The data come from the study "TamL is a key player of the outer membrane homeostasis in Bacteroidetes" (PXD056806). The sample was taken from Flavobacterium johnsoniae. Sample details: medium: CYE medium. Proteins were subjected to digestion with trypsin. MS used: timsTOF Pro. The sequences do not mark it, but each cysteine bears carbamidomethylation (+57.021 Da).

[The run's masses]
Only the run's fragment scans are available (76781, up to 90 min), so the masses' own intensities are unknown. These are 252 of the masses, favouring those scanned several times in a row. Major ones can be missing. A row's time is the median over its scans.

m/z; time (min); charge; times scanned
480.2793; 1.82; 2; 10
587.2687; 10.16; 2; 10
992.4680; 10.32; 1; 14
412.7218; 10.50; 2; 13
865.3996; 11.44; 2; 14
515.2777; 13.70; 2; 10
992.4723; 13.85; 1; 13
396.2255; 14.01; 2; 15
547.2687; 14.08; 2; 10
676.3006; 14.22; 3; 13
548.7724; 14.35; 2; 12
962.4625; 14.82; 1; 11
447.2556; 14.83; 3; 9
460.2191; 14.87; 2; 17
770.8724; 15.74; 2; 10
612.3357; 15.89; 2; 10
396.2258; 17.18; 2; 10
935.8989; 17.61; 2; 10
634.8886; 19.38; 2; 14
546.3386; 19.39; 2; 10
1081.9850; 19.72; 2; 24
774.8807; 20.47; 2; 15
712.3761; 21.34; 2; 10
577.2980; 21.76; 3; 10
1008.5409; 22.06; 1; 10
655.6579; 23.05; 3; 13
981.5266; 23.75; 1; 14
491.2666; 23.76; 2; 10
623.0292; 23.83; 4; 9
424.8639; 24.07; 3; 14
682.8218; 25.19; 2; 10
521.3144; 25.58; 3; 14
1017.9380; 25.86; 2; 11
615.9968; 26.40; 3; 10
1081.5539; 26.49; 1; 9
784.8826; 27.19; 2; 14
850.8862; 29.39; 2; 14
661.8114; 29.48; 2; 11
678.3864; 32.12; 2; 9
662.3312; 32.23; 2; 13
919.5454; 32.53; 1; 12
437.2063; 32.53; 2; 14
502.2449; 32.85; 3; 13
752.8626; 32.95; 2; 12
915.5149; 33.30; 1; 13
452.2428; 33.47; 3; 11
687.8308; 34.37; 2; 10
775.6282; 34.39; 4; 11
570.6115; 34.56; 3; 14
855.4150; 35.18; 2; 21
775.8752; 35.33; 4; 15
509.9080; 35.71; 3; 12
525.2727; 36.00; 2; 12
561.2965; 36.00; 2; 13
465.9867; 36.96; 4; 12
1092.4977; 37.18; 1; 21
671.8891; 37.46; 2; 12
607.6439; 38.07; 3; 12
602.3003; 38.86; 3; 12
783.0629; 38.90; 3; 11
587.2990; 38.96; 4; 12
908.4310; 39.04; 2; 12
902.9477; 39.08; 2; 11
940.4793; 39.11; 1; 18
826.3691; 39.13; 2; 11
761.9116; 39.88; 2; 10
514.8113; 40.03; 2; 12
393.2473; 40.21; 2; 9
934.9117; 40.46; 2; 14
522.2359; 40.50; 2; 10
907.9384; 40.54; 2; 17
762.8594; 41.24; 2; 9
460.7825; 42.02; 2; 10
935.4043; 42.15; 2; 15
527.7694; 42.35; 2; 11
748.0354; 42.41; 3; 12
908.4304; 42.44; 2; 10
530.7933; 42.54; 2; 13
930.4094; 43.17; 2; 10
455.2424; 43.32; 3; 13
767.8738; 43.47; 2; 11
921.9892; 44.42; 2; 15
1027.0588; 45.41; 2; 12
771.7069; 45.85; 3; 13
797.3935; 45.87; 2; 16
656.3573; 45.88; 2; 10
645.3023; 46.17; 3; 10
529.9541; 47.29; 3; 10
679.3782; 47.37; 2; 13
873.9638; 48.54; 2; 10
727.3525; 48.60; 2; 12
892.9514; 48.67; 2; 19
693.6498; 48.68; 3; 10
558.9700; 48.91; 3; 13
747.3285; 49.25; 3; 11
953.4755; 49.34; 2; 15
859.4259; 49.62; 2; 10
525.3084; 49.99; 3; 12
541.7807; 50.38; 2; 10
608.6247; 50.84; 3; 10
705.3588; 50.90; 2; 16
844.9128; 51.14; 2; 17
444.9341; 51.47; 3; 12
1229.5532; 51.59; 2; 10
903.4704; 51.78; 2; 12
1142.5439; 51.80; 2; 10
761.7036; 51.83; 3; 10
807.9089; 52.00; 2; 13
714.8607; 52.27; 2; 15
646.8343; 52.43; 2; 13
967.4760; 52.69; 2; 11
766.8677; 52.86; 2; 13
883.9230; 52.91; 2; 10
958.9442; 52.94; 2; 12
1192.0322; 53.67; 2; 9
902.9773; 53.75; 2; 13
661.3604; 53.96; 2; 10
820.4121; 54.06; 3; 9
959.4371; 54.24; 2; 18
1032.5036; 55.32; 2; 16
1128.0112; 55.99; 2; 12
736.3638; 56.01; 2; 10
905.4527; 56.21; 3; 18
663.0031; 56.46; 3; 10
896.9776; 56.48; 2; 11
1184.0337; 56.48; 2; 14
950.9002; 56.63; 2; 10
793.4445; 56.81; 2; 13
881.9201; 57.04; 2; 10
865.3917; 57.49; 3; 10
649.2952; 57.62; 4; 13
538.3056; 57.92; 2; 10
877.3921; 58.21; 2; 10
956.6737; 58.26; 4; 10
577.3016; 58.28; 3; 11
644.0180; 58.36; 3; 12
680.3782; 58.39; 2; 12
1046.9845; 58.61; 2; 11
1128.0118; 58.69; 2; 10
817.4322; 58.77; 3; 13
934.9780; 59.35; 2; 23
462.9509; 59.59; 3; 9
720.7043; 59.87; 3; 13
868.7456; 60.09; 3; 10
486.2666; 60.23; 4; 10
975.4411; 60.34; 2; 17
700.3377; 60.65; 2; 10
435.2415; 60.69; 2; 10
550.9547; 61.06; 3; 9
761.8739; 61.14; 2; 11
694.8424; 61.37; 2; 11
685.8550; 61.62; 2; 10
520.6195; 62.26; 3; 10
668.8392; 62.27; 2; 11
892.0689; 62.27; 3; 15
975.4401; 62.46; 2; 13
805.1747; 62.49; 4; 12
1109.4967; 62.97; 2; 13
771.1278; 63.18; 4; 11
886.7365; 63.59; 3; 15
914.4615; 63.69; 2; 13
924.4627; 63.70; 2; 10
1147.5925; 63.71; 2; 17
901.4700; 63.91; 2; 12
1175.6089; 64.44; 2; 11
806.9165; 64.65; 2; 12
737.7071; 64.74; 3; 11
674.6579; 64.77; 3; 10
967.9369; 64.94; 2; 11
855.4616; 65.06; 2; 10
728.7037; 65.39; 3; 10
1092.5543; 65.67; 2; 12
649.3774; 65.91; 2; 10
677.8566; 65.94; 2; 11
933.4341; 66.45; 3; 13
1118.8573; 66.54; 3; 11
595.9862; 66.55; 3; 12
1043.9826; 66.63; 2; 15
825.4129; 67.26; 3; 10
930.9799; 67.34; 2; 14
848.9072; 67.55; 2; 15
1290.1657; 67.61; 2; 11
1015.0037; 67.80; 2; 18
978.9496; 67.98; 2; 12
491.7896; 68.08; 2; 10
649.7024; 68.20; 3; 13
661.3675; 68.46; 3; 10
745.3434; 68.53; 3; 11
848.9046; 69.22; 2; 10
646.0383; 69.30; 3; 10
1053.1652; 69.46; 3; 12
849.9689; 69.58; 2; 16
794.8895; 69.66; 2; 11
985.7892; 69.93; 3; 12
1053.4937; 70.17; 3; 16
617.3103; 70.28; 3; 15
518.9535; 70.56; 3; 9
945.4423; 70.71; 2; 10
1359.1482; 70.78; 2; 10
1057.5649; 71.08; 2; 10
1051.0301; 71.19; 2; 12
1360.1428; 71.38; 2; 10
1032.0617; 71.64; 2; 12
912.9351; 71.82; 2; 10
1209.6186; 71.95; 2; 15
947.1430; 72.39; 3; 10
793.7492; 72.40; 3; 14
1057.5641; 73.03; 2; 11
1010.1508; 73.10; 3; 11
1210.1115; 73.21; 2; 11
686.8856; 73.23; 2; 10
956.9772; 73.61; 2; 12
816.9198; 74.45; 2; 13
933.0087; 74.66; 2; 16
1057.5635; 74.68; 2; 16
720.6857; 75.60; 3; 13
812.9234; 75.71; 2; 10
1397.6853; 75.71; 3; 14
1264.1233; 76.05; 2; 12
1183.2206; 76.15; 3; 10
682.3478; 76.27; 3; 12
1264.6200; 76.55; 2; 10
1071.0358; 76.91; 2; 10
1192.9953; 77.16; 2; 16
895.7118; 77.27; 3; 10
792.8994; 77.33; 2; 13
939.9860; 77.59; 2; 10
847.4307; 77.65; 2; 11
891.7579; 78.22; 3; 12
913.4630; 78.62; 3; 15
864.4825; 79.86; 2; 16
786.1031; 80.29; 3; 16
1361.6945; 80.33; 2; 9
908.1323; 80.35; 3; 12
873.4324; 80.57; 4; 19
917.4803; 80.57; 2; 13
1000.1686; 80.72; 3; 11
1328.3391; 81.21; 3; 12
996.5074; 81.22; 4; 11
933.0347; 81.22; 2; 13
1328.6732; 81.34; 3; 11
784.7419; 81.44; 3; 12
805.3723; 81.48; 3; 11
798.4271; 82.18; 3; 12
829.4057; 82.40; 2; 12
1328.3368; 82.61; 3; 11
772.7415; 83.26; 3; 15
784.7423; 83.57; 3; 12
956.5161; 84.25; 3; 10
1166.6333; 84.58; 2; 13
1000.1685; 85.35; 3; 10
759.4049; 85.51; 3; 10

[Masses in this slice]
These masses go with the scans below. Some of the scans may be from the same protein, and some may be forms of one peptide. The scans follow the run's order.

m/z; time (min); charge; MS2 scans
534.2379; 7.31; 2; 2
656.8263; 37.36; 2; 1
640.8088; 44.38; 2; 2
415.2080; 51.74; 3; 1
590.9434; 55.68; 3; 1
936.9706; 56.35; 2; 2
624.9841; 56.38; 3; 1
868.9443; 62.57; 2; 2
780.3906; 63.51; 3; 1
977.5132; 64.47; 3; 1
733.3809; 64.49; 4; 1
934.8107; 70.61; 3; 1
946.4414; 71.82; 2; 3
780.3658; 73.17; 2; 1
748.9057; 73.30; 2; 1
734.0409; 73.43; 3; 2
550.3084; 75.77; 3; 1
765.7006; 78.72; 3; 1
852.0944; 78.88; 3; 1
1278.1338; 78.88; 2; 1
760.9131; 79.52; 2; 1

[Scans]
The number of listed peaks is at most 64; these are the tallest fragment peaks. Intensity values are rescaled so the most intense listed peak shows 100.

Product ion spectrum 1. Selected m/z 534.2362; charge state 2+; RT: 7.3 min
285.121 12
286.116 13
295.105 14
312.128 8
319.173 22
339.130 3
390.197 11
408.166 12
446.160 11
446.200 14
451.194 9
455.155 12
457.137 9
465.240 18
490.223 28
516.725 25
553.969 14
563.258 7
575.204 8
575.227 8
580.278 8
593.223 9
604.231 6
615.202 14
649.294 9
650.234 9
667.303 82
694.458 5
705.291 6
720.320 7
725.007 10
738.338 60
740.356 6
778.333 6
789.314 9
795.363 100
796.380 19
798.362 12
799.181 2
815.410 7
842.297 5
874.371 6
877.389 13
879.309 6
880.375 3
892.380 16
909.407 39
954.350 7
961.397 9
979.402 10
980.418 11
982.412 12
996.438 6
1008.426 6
Peaks accounted for: 465.24 is y4, 580.28 is y5 +D, 667.30 is y6 +S, 738.34 is y7 +A, 795.36 is y8 +G, 909.41 is y9 +N, 996.44 is y10 +S, 649.29 is y6-H2O, 720.32 is y7-H2O, 778.33 is y8-NH3, 892.38 is y9-NH3, 446.20 is y9-H2O^2, 979.40 is y10-NH3, 312.13 is b4-H2O, 789.31 is b9-H2O
Suggested sequence: ASNGASDFGNK
Confidence: highly likely

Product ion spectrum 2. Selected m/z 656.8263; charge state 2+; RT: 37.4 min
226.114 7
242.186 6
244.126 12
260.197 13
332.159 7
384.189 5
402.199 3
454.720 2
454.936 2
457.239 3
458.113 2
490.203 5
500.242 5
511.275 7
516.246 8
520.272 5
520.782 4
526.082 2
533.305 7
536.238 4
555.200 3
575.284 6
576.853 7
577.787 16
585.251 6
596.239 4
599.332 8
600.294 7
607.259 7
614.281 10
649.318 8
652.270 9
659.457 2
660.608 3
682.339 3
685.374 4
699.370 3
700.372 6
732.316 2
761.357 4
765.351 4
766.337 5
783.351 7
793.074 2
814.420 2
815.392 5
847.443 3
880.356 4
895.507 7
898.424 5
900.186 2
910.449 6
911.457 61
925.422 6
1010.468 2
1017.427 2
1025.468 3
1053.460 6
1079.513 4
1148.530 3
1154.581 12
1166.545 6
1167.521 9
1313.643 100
Peaks accounted for: 260.20 is y2 +IK, 699.37 is y5 +FYE, 911.46 is y7 +PD, 520.27 is y8^2 +K, 1154.58 is y9 +D, 577.79 is y9^2, 402.20 is b4, 614.28 is b6 +PD, 761.36 is b7 +F, 1053.46 is b9 +YE, 1166.55 is b10 +I, 242.19 is y2-H2O, 682.34 is y5-NH3, 511.28 is y8-H2O^2, 384.19 is b4-H2O, 1148.53 is b10-H2O, 1025.47 is a9, 765.35 is int(PDFYEI)
Suggested sequence: SADKPDFYEIK
Confidence: almost certain

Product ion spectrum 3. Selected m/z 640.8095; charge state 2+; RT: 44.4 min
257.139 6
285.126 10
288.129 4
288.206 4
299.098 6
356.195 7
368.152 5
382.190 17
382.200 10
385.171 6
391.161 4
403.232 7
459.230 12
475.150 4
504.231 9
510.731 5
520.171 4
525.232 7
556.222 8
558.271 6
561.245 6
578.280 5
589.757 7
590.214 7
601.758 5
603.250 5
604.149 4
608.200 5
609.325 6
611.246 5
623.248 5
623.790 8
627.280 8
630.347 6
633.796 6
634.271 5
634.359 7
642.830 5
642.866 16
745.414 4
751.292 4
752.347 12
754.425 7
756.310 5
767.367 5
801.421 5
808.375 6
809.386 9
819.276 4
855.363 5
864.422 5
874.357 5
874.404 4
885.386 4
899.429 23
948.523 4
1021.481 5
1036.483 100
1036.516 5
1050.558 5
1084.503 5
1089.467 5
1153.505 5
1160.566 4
Peaks accounted for: 752.35 is y6, 899.43 is y7 +F, 1036.48 is y8 +H, 382.19 is b3 +MIH, 391.16 is int(FEN), 561.25 is int(HFFE)
Suggested sequence: MIHFFENQSK
Confidence: highly likely

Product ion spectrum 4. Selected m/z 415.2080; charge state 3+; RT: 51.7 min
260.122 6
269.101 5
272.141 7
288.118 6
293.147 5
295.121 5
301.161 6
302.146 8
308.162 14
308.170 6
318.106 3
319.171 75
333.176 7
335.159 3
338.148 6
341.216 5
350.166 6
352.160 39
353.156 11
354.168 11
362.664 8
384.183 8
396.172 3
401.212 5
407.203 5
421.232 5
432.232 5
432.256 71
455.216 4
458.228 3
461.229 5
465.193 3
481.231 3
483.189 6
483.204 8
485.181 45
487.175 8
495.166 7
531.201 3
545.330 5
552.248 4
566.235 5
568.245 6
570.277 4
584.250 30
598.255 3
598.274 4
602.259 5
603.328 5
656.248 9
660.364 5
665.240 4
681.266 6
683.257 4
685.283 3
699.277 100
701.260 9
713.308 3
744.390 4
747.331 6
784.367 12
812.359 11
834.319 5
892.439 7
Peaks accounted for: 319.17 is y3 +SGR, 432.26 is y4 +I, 545.33 is y5 +L, 660.36 is y6 +D, 892.44 is y8 +MT, 352.16 is b3 +DVH, 483.20 is b4 +M, 584.25 is b5 +T, 699.28 is b6 +D, 812.36 is b7 +L, 301.16 is y3-H2O, 302.15 is y3-NH3, 744.39 is y7-NH3, 465.19 is b4-H2O, 566.24 is b5-H2O, 681.27 is b6-H2O, 784.37 is a7, 485.18 is int(HMTD)
Suggested sequence: DVHMTDLISGR
Confidence: almost certain

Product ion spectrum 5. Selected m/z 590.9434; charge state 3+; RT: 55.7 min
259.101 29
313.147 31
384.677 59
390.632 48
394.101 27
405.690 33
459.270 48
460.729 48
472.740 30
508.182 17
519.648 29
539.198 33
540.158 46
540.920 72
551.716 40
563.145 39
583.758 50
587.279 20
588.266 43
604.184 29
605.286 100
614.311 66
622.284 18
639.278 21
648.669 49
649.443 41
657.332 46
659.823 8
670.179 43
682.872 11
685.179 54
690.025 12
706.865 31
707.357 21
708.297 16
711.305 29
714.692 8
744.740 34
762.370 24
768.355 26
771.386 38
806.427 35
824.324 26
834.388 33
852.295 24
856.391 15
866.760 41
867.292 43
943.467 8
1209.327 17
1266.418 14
Peaks accounted for: 459.27 is y4, 806.43 is y7 +EAF, 943.47 is y8 +H, 657.33 is y11^2 +SPW, 706.87 is y12^2 +V, 771.39 is y13^2 +E, 605.29 is y10-NH3^2, 762.37 is y13-H2O^2
Suggested sequence: NDEVSPWHEAFVNAR
Confidence: highly likely

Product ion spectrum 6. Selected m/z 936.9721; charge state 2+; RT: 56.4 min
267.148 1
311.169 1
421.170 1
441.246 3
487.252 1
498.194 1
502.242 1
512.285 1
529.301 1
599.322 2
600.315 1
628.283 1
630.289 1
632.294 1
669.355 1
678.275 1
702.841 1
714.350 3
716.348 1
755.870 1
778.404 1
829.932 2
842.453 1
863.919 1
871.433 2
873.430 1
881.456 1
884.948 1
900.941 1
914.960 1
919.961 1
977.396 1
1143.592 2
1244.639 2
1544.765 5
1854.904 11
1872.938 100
Peaks accounted for: 441.25 is y3 +FFK, 512.29 is y4 +A, 599.32 is y5 +S, 714.35 is y6 +D, 842.45 is y7 +K, 1143.59 is y10 +STI, 1244.64 is y11 +T, 1544.77 is y14 +GNE, 863.92 is b16^2, 871.43 is y16-NH3^2, 311.17 is b3-H2O, 1872.94 is precursor
Suggested sequence: NTIGNETSTIKDSAFFK
Confidence: more likely than not
Could also be: NTIGNETSTIKDASFFK - less likely
More than one peptide fits the precursor and some of the fragments.

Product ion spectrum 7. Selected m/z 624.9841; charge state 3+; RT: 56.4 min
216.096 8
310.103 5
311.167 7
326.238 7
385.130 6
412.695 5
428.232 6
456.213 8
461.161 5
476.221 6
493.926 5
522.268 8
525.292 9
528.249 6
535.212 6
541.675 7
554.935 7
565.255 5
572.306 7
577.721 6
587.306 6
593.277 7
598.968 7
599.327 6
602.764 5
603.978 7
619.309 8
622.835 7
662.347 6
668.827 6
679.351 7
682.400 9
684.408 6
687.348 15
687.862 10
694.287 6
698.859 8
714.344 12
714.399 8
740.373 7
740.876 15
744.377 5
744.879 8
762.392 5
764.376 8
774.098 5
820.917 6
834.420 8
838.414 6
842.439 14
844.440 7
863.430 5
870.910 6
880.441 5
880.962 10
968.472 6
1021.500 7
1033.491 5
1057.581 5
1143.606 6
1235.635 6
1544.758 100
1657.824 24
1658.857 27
Peaks accounted for: 599.33 is y5, 714.34 is y6 +D, 842.44 is y7 +K, 1143.61 is y10 +STI, 572.31 is y10^2, 622.84 is y11^2 +T, 687.35 is y12^2 +E, 744.38 is y13^2 +N, 1544.76 is y14 +G, 1657.82 is y15 +I, 216.10 is b2 +NT, 764.38 is y14-NH3^2, 820.92 is y15-NH3^2, 311.17 is b3-H2O, 619.31 is precursor-NH3^3, 744.88 is y13^2+i
Suggested sequence: NTIGNETSTIKDSAFFK
Confidence: about even
Could also be: NTIGNETSTIKDASFFK - about even
More than one peptide fits the precursor and some of the fragments.

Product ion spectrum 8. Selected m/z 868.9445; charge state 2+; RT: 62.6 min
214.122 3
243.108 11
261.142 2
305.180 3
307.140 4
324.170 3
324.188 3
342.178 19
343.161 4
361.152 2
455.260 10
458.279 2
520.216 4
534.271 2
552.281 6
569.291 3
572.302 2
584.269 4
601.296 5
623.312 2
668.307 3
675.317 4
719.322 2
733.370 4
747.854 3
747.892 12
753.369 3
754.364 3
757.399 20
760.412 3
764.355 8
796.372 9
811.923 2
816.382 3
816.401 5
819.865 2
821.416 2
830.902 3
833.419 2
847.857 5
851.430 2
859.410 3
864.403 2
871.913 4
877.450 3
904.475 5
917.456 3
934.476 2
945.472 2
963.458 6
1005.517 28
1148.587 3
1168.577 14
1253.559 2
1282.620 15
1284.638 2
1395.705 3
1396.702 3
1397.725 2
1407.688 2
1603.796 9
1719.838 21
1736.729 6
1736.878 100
Peaks accounted for: 305.18 is y3 +TGK, 757.40 is y7, 904.48 is y8 +F, 1005.52 is y9 +T, 1168.58 is y10 +Y, 1282.62 is y11 +N, 1395.71 is y12 +L, 747.89 is y13^2 +V, 811.92 is y14^2 +Q, 243.11 is b2 +NQ, 342.18 is b3 +V, 455.26 is b4 +L, 833.42 is b7 +NYT, 1148.59 is b10 +FPA, 324.17 is b3-H2O, 552.28 is b5-NH3, 816.38 is b7-NH3, 963.46 is b8-NH3, 1736.88 is precursor, 1396.70 is y12+i
Suggested sequence: NQVLNYTFPAHFTGK
Confidence: almost certain

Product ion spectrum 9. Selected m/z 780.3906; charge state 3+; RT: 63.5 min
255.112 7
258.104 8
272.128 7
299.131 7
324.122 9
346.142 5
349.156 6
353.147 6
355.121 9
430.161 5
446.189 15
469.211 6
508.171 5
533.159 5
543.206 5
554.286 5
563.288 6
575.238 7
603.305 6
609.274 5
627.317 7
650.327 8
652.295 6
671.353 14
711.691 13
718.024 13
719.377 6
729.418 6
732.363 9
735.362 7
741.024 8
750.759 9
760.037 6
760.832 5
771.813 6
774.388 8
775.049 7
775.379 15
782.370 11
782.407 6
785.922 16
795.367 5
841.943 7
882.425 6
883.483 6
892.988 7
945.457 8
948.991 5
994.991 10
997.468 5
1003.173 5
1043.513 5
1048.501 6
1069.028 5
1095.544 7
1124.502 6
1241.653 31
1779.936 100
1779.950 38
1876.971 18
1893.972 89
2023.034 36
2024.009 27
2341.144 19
Peaks accounted for: 1241.65 is y11, 841.94 is y15^2, 1779.94 is y16 +P, 1893.97 is y17 +N, 2023.03 is y18 +E, 446.19 is b4, 543.21 is b5-NH3, 774.39 is precursor-H2O^3
Suggested sequence: TSQENPNDIVSAYKDNVAFVK
Confidence: highly likely

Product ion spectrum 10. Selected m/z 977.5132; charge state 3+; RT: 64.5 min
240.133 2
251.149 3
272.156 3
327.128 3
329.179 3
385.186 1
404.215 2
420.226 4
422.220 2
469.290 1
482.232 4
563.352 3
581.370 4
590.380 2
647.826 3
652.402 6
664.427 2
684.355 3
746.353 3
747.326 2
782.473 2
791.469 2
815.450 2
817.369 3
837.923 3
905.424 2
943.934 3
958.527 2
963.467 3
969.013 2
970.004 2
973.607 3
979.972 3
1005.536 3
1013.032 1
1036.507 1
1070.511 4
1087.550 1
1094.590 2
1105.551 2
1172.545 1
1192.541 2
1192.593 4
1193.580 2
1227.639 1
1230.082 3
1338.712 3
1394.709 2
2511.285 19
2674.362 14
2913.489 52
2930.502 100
Peaks accounted for: 963.47 is y8, 482.23 is y8^2, 1105.55 is y10 +AA, 1192.59 is y11 +S, 2511.29 is y24, 2674.36 is y25 +Y, 420.23 is b3 +QKY, 746.35 is b6 +PND, 1087.55 is b9 +EVI, 1013.03 is b20^2, 240.13 is b2-NH3, 1070.51 is b9-NH3, 647.83 is b12-H2O^2, 2930.50 is precursor, 581.37 is int(PGTVII)
Suggested sequence: QKYPNDEVIAPGTVIISAAGNCTDIRK
Confidence: highly likely

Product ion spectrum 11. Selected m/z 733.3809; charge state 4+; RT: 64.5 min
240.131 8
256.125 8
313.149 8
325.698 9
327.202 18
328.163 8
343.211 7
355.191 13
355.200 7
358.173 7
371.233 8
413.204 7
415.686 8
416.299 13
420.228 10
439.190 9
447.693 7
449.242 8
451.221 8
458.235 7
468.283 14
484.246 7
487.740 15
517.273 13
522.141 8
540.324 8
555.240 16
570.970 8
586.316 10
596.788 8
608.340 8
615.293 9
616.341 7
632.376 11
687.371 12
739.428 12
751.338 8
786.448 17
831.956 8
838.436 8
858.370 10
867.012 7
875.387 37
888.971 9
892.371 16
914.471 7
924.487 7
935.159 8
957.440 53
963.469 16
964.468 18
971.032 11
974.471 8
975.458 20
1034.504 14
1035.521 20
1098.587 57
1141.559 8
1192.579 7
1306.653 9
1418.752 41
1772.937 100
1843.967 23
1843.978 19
The same neutral mass as scan 10, at another charge and at about the same time. Shared peaks include scan 10's b3, y8 and y11.
Peaks accounted for: 416.30 is y3 +IRK, 632.38 is y5 +TD, 963.47 is y8 +GNC, 1034.50 is y9 +A, 1192.58 is y11 +SA, 596.79 is y11^2, 1418.75 is y13 +II, 838.44 is y16^2 +GTV, 1772.94 is y17 +P, 1843.97 is y18 +A, 420.23 is b3 +QKY, 517.27 is b4 +P, 875.39 is b7 +NDE, 974.47 is b8 +V, 487.74 is b8^2, 240.13 is b2-NH3, 858.37 is b7-NH3, 957.44 is b8-NH3, 1141.56 is b10-NH3, 355.20 is int(PGTV), 468.28 is int(PGTVI), 555.24 is int(PNDEV), 964.47 is y8+i
Suggested sequence: QKYPNDEVIAPGTVIISAAGNCTDIRK
Confidence: almost certain
Probable co-eluting peptide: GVITDSDGM(ox)PLPGASVAVQGGQK, 3+, precursor 734.03. Ions: 616.34 is y6, 786.45 is y8, 892.37 is b9, 1098.59 is y12

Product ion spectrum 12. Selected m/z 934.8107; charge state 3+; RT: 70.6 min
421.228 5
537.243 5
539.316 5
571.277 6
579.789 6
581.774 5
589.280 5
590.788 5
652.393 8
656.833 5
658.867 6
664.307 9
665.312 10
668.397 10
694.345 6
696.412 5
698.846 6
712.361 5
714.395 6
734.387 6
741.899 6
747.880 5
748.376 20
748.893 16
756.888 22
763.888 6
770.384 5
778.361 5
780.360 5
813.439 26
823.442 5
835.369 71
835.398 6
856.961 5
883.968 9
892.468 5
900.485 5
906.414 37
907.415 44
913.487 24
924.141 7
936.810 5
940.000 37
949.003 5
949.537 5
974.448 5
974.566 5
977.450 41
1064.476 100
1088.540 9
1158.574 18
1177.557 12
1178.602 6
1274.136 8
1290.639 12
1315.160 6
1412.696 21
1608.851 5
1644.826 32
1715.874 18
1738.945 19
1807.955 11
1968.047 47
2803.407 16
Relative to scan 11, the neutral mass is about 128.08 Da lighter. Moved by the same mass: that scan's y8 to 835.37 (y7 here), y9 to 906.41 (y8 here), y11 to 1064.48 (y10 here), y13 to 1290.64 (y12 here), y17 to 1644.83 (y16 here).
Peaks accounted for: 664.31 is y5, 778.36 is y6 +N, 835.37 is y7 +G, 906.41 is y8 +A, 977.45 is y9 +A, 1064.48 is y10 +S, 1177.56 is y11 +I, 589.28 is y11^2, 1290.64 is y12 +I, 1644.83 is y16, 1715.87 is y17 +A, 974.45 is b8, 1158.57 is b10 +IA, 579.79 is b10^2, 656.83 is b12^2 +PG, 756.89 is b14^2 +TV, 813.44 is b15^2 +I, 1738.95 is b16 +I, 913.49 is b17^2 +S, 949.00 is b18^2 +A, 1968.05 is b19 +A, 571.28 is b10-NH3^2, 698.85 is b13-NH3^2, 747.88 is b14-H2O^2, 748.38 is b14-NH3^2, 1608.85 is b15-NH3, 1807.96 is b17-H2O, 940.00 is b18-H2O^2
Suggested sequence: QKYPNDEVIAPGTVIISAAGNCTDIR
Confidence: highly likely

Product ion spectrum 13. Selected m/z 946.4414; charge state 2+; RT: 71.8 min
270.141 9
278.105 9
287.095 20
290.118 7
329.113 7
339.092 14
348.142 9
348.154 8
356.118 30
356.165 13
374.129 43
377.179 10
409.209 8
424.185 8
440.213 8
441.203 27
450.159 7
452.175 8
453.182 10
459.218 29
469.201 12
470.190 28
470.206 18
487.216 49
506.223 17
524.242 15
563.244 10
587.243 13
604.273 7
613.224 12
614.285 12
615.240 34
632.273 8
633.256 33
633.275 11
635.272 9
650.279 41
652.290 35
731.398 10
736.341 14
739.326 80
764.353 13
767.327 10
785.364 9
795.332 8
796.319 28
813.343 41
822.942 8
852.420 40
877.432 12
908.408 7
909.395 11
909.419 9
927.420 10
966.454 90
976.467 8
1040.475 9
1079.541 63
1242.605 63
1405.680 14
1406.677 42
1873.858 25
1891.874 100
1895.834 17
Peaks accounted for: 409.21 is y3 +DFK, 524.24 is y4 +D, 652.29 is y5 +Q, 739.33 is y6 +S, 852.42 is y7 +L, 966.45 is y8 +N, 1079.54 is y9 +I, 1242.61 is y10 +Y, 1405.68 is y11 +Y, 287.10 is b3 +NGD, 374.13 is b4 +S, 487.22 is b5 +I, 650.28 is b6 +Y, 813.34 is b7 +Y, 1040.48 is b9 +IN, 506.22 is y4-H2O, 635.27 is y5-NH3, 356.12 is b4-H2O, 469.20 is b5-H2O, 470.19 is b5-NH3, 632.27 is b6-H2O, 633.26 is b6-NH3, 795.33 is b7-H2O, 796.32 is b7-NH3, 908.41 is b8-H2O, 909.40 is b8-NH3, 459.22 is a5, 1891.87 is precursor
Suggested sequence: NGDSIYYINLSQDDFK
Confidence: almost certain

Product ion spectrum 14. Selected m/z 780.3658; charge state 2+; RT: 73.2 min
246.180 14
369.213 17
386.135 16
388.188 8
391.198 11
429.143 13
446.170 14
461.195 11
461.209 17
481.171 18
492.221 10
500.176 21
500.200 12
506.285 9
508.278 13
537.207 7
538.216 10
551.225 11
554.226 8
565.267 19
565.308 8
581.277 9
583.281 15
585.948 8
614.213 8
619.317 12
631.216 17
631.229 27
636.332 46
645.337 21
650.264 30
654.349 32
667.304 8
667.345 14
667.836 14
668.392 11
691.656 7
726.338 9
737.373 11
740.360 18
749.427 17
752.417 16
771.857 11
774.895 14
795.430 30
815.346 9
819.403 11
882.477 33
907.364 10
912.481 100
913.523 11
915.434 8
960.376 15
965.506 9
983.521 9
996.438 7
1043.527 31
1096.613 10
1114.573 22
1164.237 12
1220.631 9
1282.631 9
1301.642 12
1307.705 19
Peaks accounted for: 246.18 is y2 +VK, 508.28 is y4 +FD, 565.31 is y5 +G, 636.33 is y6 +A, 749.43 is y7 +L, 912.48 is y8 +Y, 1043.53 is y9 +M, 1114.57 is y10 +A, 446.17 is b4, 619.32 is y6-NH3, 1282.63 is y12-NH3, 429.14 is b4-NH3, 500.18 is b5-NH3, 631.22 is b6-NH3, 907.36 is b8-NH3, 771.86 is precursor-NH3^2
Suggested sequence: EMANAMYLAGFDVK
Confidence: almost certain

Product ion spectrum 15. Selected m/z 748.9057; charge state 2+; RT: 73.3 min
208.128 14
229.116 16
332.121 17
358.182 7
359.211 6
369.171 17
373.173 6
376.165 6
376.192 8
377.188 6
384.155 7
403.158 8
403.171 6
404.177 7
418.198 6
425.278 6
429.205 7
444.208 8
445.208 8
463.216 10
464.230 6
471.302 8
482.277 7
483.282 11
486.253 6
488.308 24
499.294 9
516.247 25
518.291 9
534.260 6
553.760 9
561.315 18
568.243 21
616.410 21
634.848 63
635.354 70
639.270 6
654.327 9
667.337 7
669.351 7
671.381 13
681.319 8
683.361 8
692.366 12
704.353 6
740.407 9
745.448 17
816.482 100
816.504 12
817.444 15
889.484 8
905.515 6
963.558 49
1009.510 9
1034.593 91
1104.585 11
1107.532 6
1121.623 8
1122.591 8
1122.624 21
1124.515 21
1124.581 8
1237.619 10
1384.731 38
Peaks accounted for: 488.31 is y4, 616.41 is y5 +K, 745.45 is y6 +E, 816.48 is y7 +A, 963.56 is y8 +F, 482.28 is y8^2, 1034.59 is y9 +A, 1121.62 is y10 +S, 561.32 is y10^2, 634.85 is y11^2 +F, 692.37 is y12^2 +D, 229.12 is b2 +ID, 376.19 is b3 +F, 463.22 is b4 +S, 534.26 is b5 +A, 681.32 is b6 +F, 1009.51 is b9 +AEK, 1124.52 is b10 +D, 1237.62 is b11 +L, 1104.59 is y10-NH3, 683.36 is y12-H2O^2, 358.18 is b3-H2O, 445.21 is b4-H2O, 516.25 is b5-H2O, 553.76 is b10-H2O^2, 667.34 is b12-NH3^2, 373.17 is int(EKD), 444.21 is int(AEKD), 635.35 is y11^2+i
Suggested sequence: IDFSAFAEKDLLK
Confidence: almost certain

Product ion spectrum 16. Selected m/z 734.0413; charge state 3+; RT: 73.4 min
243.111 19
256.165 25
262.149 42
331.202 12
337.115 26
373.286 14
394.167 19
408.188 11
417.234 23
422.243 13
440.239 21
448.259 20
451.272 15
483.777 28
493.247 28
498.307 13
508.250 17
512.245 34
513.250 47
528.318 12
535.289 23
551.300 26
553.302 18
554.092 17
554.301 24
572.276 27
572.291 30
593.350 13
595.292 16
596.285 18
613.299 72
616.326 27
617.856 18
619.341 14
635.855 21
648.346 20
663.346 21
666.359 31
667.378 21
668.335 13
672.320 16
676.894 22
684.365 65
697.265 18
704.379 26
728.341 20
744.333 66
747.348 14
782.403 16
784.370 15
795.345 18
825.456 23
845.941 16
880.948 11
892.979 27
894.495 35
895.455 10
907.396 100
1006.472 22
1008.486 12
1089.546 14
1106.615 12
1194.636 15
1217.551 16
Peaks accounted for: 262.15 is y2 +SR, 512.25 is y4 +SY, 613.30 is y5 +T, 744.33 is y6 +M, 907.40 is y7 +Y, 1006.47 is y8 +V, 1008.49 is y20^2, 684.37 is b8, 894.50 is b10 +PL, 1194.64 is b14, 408.19 is y3-NH3, 595.29 is y5-H2O, 1217.55 is y11-H2O, 666.36 is b8-H2O
Suggested sequence: LAGGQGSLPLAGTAVYMTSYSR
Confidence: highly likely

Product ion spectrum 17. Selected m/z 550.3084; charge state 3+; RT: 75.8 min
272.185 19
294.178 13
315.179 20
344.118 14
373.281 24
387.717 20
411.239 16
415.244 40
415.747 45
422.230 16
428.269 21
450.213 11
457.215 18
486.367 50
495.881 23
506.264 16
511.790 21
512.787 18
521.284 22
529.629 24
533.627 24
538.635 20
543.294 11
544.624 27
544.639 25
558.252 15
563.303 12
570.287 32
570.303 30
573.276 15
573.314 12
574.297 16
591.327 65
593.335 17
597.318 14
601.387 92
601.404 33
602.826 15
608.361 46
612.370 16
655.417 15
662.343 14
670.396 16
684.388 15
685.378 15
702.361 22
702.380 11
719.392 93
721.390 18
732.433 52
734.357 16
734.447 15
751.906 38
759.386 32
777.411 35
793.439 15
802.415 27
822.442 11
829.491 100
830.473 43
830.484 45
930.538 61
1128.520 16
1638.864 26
Peaks accounted for: 373.28 is y3 +LIK, 486.37 is y4 +I, 601.39 is y5 +D, 732.43 is y6 +M, 829.49 is y7 +P, 415.24 is y7^2, 930.54 is y8 +T, 315.18 is b2 +KW, 428.27 is b3 +L, 591.33 is b4 +Y, 719.39 is b5 +Q, 751.91 is b12^2, 521.28 is y9-NH3^2, 602.83 is y10-NH3^2, 411.24 is b3-NH3, 573.31 is b4-H2O, 574.30 is b4-NH3, 702.36 is b5-NH3, 802.42 is b6-H2O, 573.28 is b9-H2O^2, 544.64 is precursor-NH3^3, 457.22 is int(PMDI), 506.26 is int(LYQT)
Suggested sequence: KWLYQTPMDILIK
Confidence: almost certain

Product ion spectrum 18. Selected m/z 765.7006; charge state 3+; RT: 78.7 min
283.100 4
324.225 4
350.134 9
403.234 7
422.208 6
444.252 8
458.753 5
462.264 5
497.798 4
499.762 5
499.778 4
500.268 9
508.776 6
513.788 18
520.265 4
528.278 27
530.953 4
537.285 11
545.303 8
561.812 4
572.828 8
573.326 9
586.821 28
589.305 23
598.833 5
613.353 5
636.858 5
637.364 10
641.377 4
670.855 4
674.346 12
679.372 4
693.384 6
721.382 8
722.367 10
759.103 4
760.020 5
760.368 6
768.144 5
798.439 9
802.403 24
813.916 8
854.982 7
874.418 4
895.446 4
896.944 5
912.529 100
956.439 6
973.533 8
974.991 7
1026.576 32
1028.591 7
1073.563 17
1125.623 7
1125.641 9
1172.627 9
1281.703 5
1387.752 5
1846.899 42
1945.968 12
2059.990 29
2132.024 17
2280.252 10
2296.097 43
Peaks accounted for: 561.81 is y9^2, 721.38 is y12^2 +GDF, 813.92 is y14^2 +NA, 895.45 is y15^2 +Y, 1846.90 is y16 +G, 1945.97 is y17 +V, 2132.02 is y19 +AD, 350.13 is b3 +YAD, 760.02 is precursor-NH3^3
Suggested sequence: YADVGYNAGDFESYLKDVLR
Confidence: highly likely
Probable co-eluting peptide: RTSSLEQLTGVVNPLIWEVR, 3+, precursor 766.43. Ions: 545.30 is b5, 674.35 is b6, 802.40 is b7, 912.53 is y7, 1026.58 is y8, 1073.56 is b10, 1125.64 is y9, 1172.63 is b11

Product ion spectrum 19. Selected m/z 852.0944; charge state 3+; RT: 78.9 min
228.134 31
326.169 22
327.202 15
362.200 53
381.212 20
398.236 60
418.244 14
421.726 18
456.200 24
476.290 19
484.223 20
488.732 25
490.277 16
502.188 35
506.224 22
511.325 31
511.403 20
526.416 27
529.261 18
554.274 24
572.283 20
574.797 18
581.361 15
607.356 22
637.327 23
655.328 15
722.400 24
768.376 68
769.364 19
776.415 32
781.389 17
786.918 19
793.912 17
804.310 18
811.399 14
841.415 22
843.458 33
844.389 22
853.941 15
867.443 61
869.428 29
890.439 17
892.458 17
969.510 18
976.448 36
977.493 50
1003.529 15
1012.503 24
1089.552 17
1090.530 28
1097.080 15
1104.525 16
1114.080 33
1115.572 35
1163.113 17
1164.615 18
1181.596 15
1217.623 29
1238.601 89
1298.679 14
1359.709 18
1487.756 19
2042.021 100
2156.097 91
Peaks accounted for: 362.20 is y4, 776.42 is y8, 977.49 is y10 +SN, 1181.60 is y12 +GF, 1238.60 is y13 +G, 976.45 is b8, 1089.55 is b9 +I, 1217.62 is b11 +GA, 554.27 is y11-NH3^2, 781.39 is y17-NH3^2, 326.17 is b3-H2O, 811.40 is b7-H2O, 1298.68 is b12-H2O
Suggested sequence: ETLEDIQFIGAVGGFSNSDVLGSAK
Confidence: highly likely
Probable co-eluting peptide: INVALSESTSKLDEVVVMGFASQK, 3+, precursor 851.45. Ions: 228.13 is b2, 327.20 is b3, 511.33 is b5, 637.33 is y6, 768.38 is y7, 867.44 is y8, 1487.76 is b14, 2042.02 is y19

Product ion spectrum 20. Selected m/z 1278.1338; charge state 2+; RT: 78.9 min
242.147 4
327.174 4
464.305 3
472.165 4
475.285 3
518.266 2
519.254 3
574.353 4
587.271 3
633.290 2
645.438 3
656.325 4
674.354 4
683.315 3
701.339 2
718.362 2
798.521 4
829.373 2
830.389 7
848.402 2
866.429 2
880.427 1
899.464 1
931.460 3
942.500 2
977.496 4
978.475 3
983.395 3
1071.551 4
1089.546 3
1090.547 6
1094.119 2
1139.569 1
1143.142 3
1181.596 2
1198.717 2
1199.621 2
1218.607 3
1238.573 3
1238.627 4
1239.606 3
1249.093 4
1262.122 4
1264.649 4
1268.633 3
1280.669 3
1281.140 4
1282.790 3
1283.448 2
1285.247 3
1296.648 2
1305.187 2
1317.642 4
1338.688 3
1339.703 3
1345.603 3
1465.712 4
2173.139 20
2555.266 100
Peaks accounted for: 475.29 is y5, 574.35 is y6 +V, 977.50 is y10, 1181.60 is y12 +GF, 1465.71 is y16, 701.34 is b6, 1089.55 is b9 +QFI, 683.32 is b6-H2O, 1071.55 is b9-H2O, 1268.63 is precursor-H2O^2, 1090.55 is b9+i
Suggested sequence: ETLEDIQFIGAVGGFSNSDVLGSAK selected as M+1
Confidence: about even
Could also be: ETLEDIQ(deam)FIGAVGGFSNSDVLGSAK - about even
The extra dalton could be deamidation or an isotope peak.

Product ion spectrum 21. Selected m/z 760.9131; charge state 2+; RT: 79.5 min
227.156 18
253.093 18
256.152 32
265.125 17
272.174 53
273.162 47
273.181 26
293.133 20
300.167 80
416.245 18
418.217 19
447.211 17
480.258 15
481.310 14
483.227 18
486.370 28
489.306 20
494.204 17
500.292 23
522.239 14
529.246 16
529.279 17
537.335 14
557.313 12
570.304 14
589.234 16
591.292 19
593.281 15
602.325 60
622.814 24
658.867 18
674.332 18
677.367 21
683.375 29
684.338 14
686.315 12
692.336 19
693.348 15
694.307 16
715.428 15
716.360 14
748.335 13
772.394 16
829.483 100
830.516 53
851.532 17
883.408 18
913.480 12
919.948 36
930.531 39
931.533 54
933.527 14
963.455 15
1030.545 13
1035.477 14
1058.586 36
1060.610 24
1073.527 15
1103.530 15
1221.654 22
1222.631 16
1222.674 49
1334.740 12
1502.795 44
Against scan 17, the neutral mass is about 128.09 Da lighter. The peaks in common include that scan's y4, y7 and y8. Shifted by that mass: scan 17's b5 to 591.29 (b4 here).
Peaks accounted for: 486.37 is y4, 829.48 is y7 +PMD, 930.53 is y8 +T, 1058.59 is y9 +Q, 1221.65 is y10 +Y, 1334.74 is y11 +L, 300.17 is b2 +WL, 591.29 is b4 +YQ, 692.34 is b5 +T, 1035.48 is b8 +PMD, 602.33 is y10-H2O^2, 658.87 is y11-H2O^2, 674.33 is b5-H2O, 272.17 is a2, 683.38 is int(PMDILI)
Suggested sequence: WLYQTPMDILIK
Confidence: almost certain

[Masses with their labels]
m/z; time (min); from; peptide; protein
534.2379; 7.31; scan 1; ASNGASDFGNK; purL
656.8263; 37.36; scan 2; SADKPDFYEIK; purL
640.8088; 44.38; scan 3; MIHFFENQSK; purL
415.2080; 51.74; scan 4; DVHMTDLISGR; purL
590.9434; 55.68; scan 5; NDEVSPWHEAFVNAR; purL
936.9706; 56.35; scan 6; NTIGNETSTIKDSAFFK (uncertain); purL, if the peptide is right
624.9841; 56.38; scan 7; NTIGNETSTIKDSAFFK (uncertain); purL, if the peptide is right
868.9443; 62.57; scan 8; NQVLNYTFPAHFTGK; purL
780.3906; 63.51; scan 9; TSQENPNDIVSAYKDNVAFVK; purL
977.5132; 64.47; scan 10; QKYPNDEVIAPGTVIISAAGNCTDIRK; purL
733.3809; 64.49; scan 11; QKYPNDEVIAPGTVIISAAGNCTDIRK; purL
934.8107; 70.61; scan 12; QKYPNDEVIAPGTVIISAAGNCTDIR; purL
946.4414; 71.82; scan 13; NGDSIYYINLSQDDFK; purL
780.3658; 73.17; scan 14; EMANAMYLAGFDVK; purL
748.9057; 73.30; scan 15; IDFSAFAEKDLLK; purL
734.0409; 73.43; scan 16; LAGGQGSLPLAGTAVYMTSYSR; purL
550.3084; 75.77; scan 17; KWLYQTPMDILIK; purL
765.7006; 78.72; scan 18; YADVGYNAGDFESYLKDVLR; purL
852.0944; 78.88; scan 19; ETLEDIQFIGAVGGFSNSDVLGSAK; purL
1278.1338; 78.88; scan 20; ETLEDIQFIGAVGGFSNSDVLGSAK selected as M+1 (uncertain); purL
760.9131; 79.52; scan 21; WLYQTPMDILIK; purL

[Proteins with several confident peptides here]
- Scans 1, 2, 3, 4, 5, 8, 9, 10, 11, 12, 13, 14, 15, 16, 17, 18, 19, 20 and 21: 17 peptides of Phosphoribosylformylglycinamidine synthase (purL, A5FAQ1). These scans cover residues 1-10, 195-215, 226-236, 273-294, 309-332, 569-588, 729-755, 764-779, 850-862, 946-960, 986-1035 and 1197-1211 of its 1217 residues. Scans 6 and 7 may belong here too.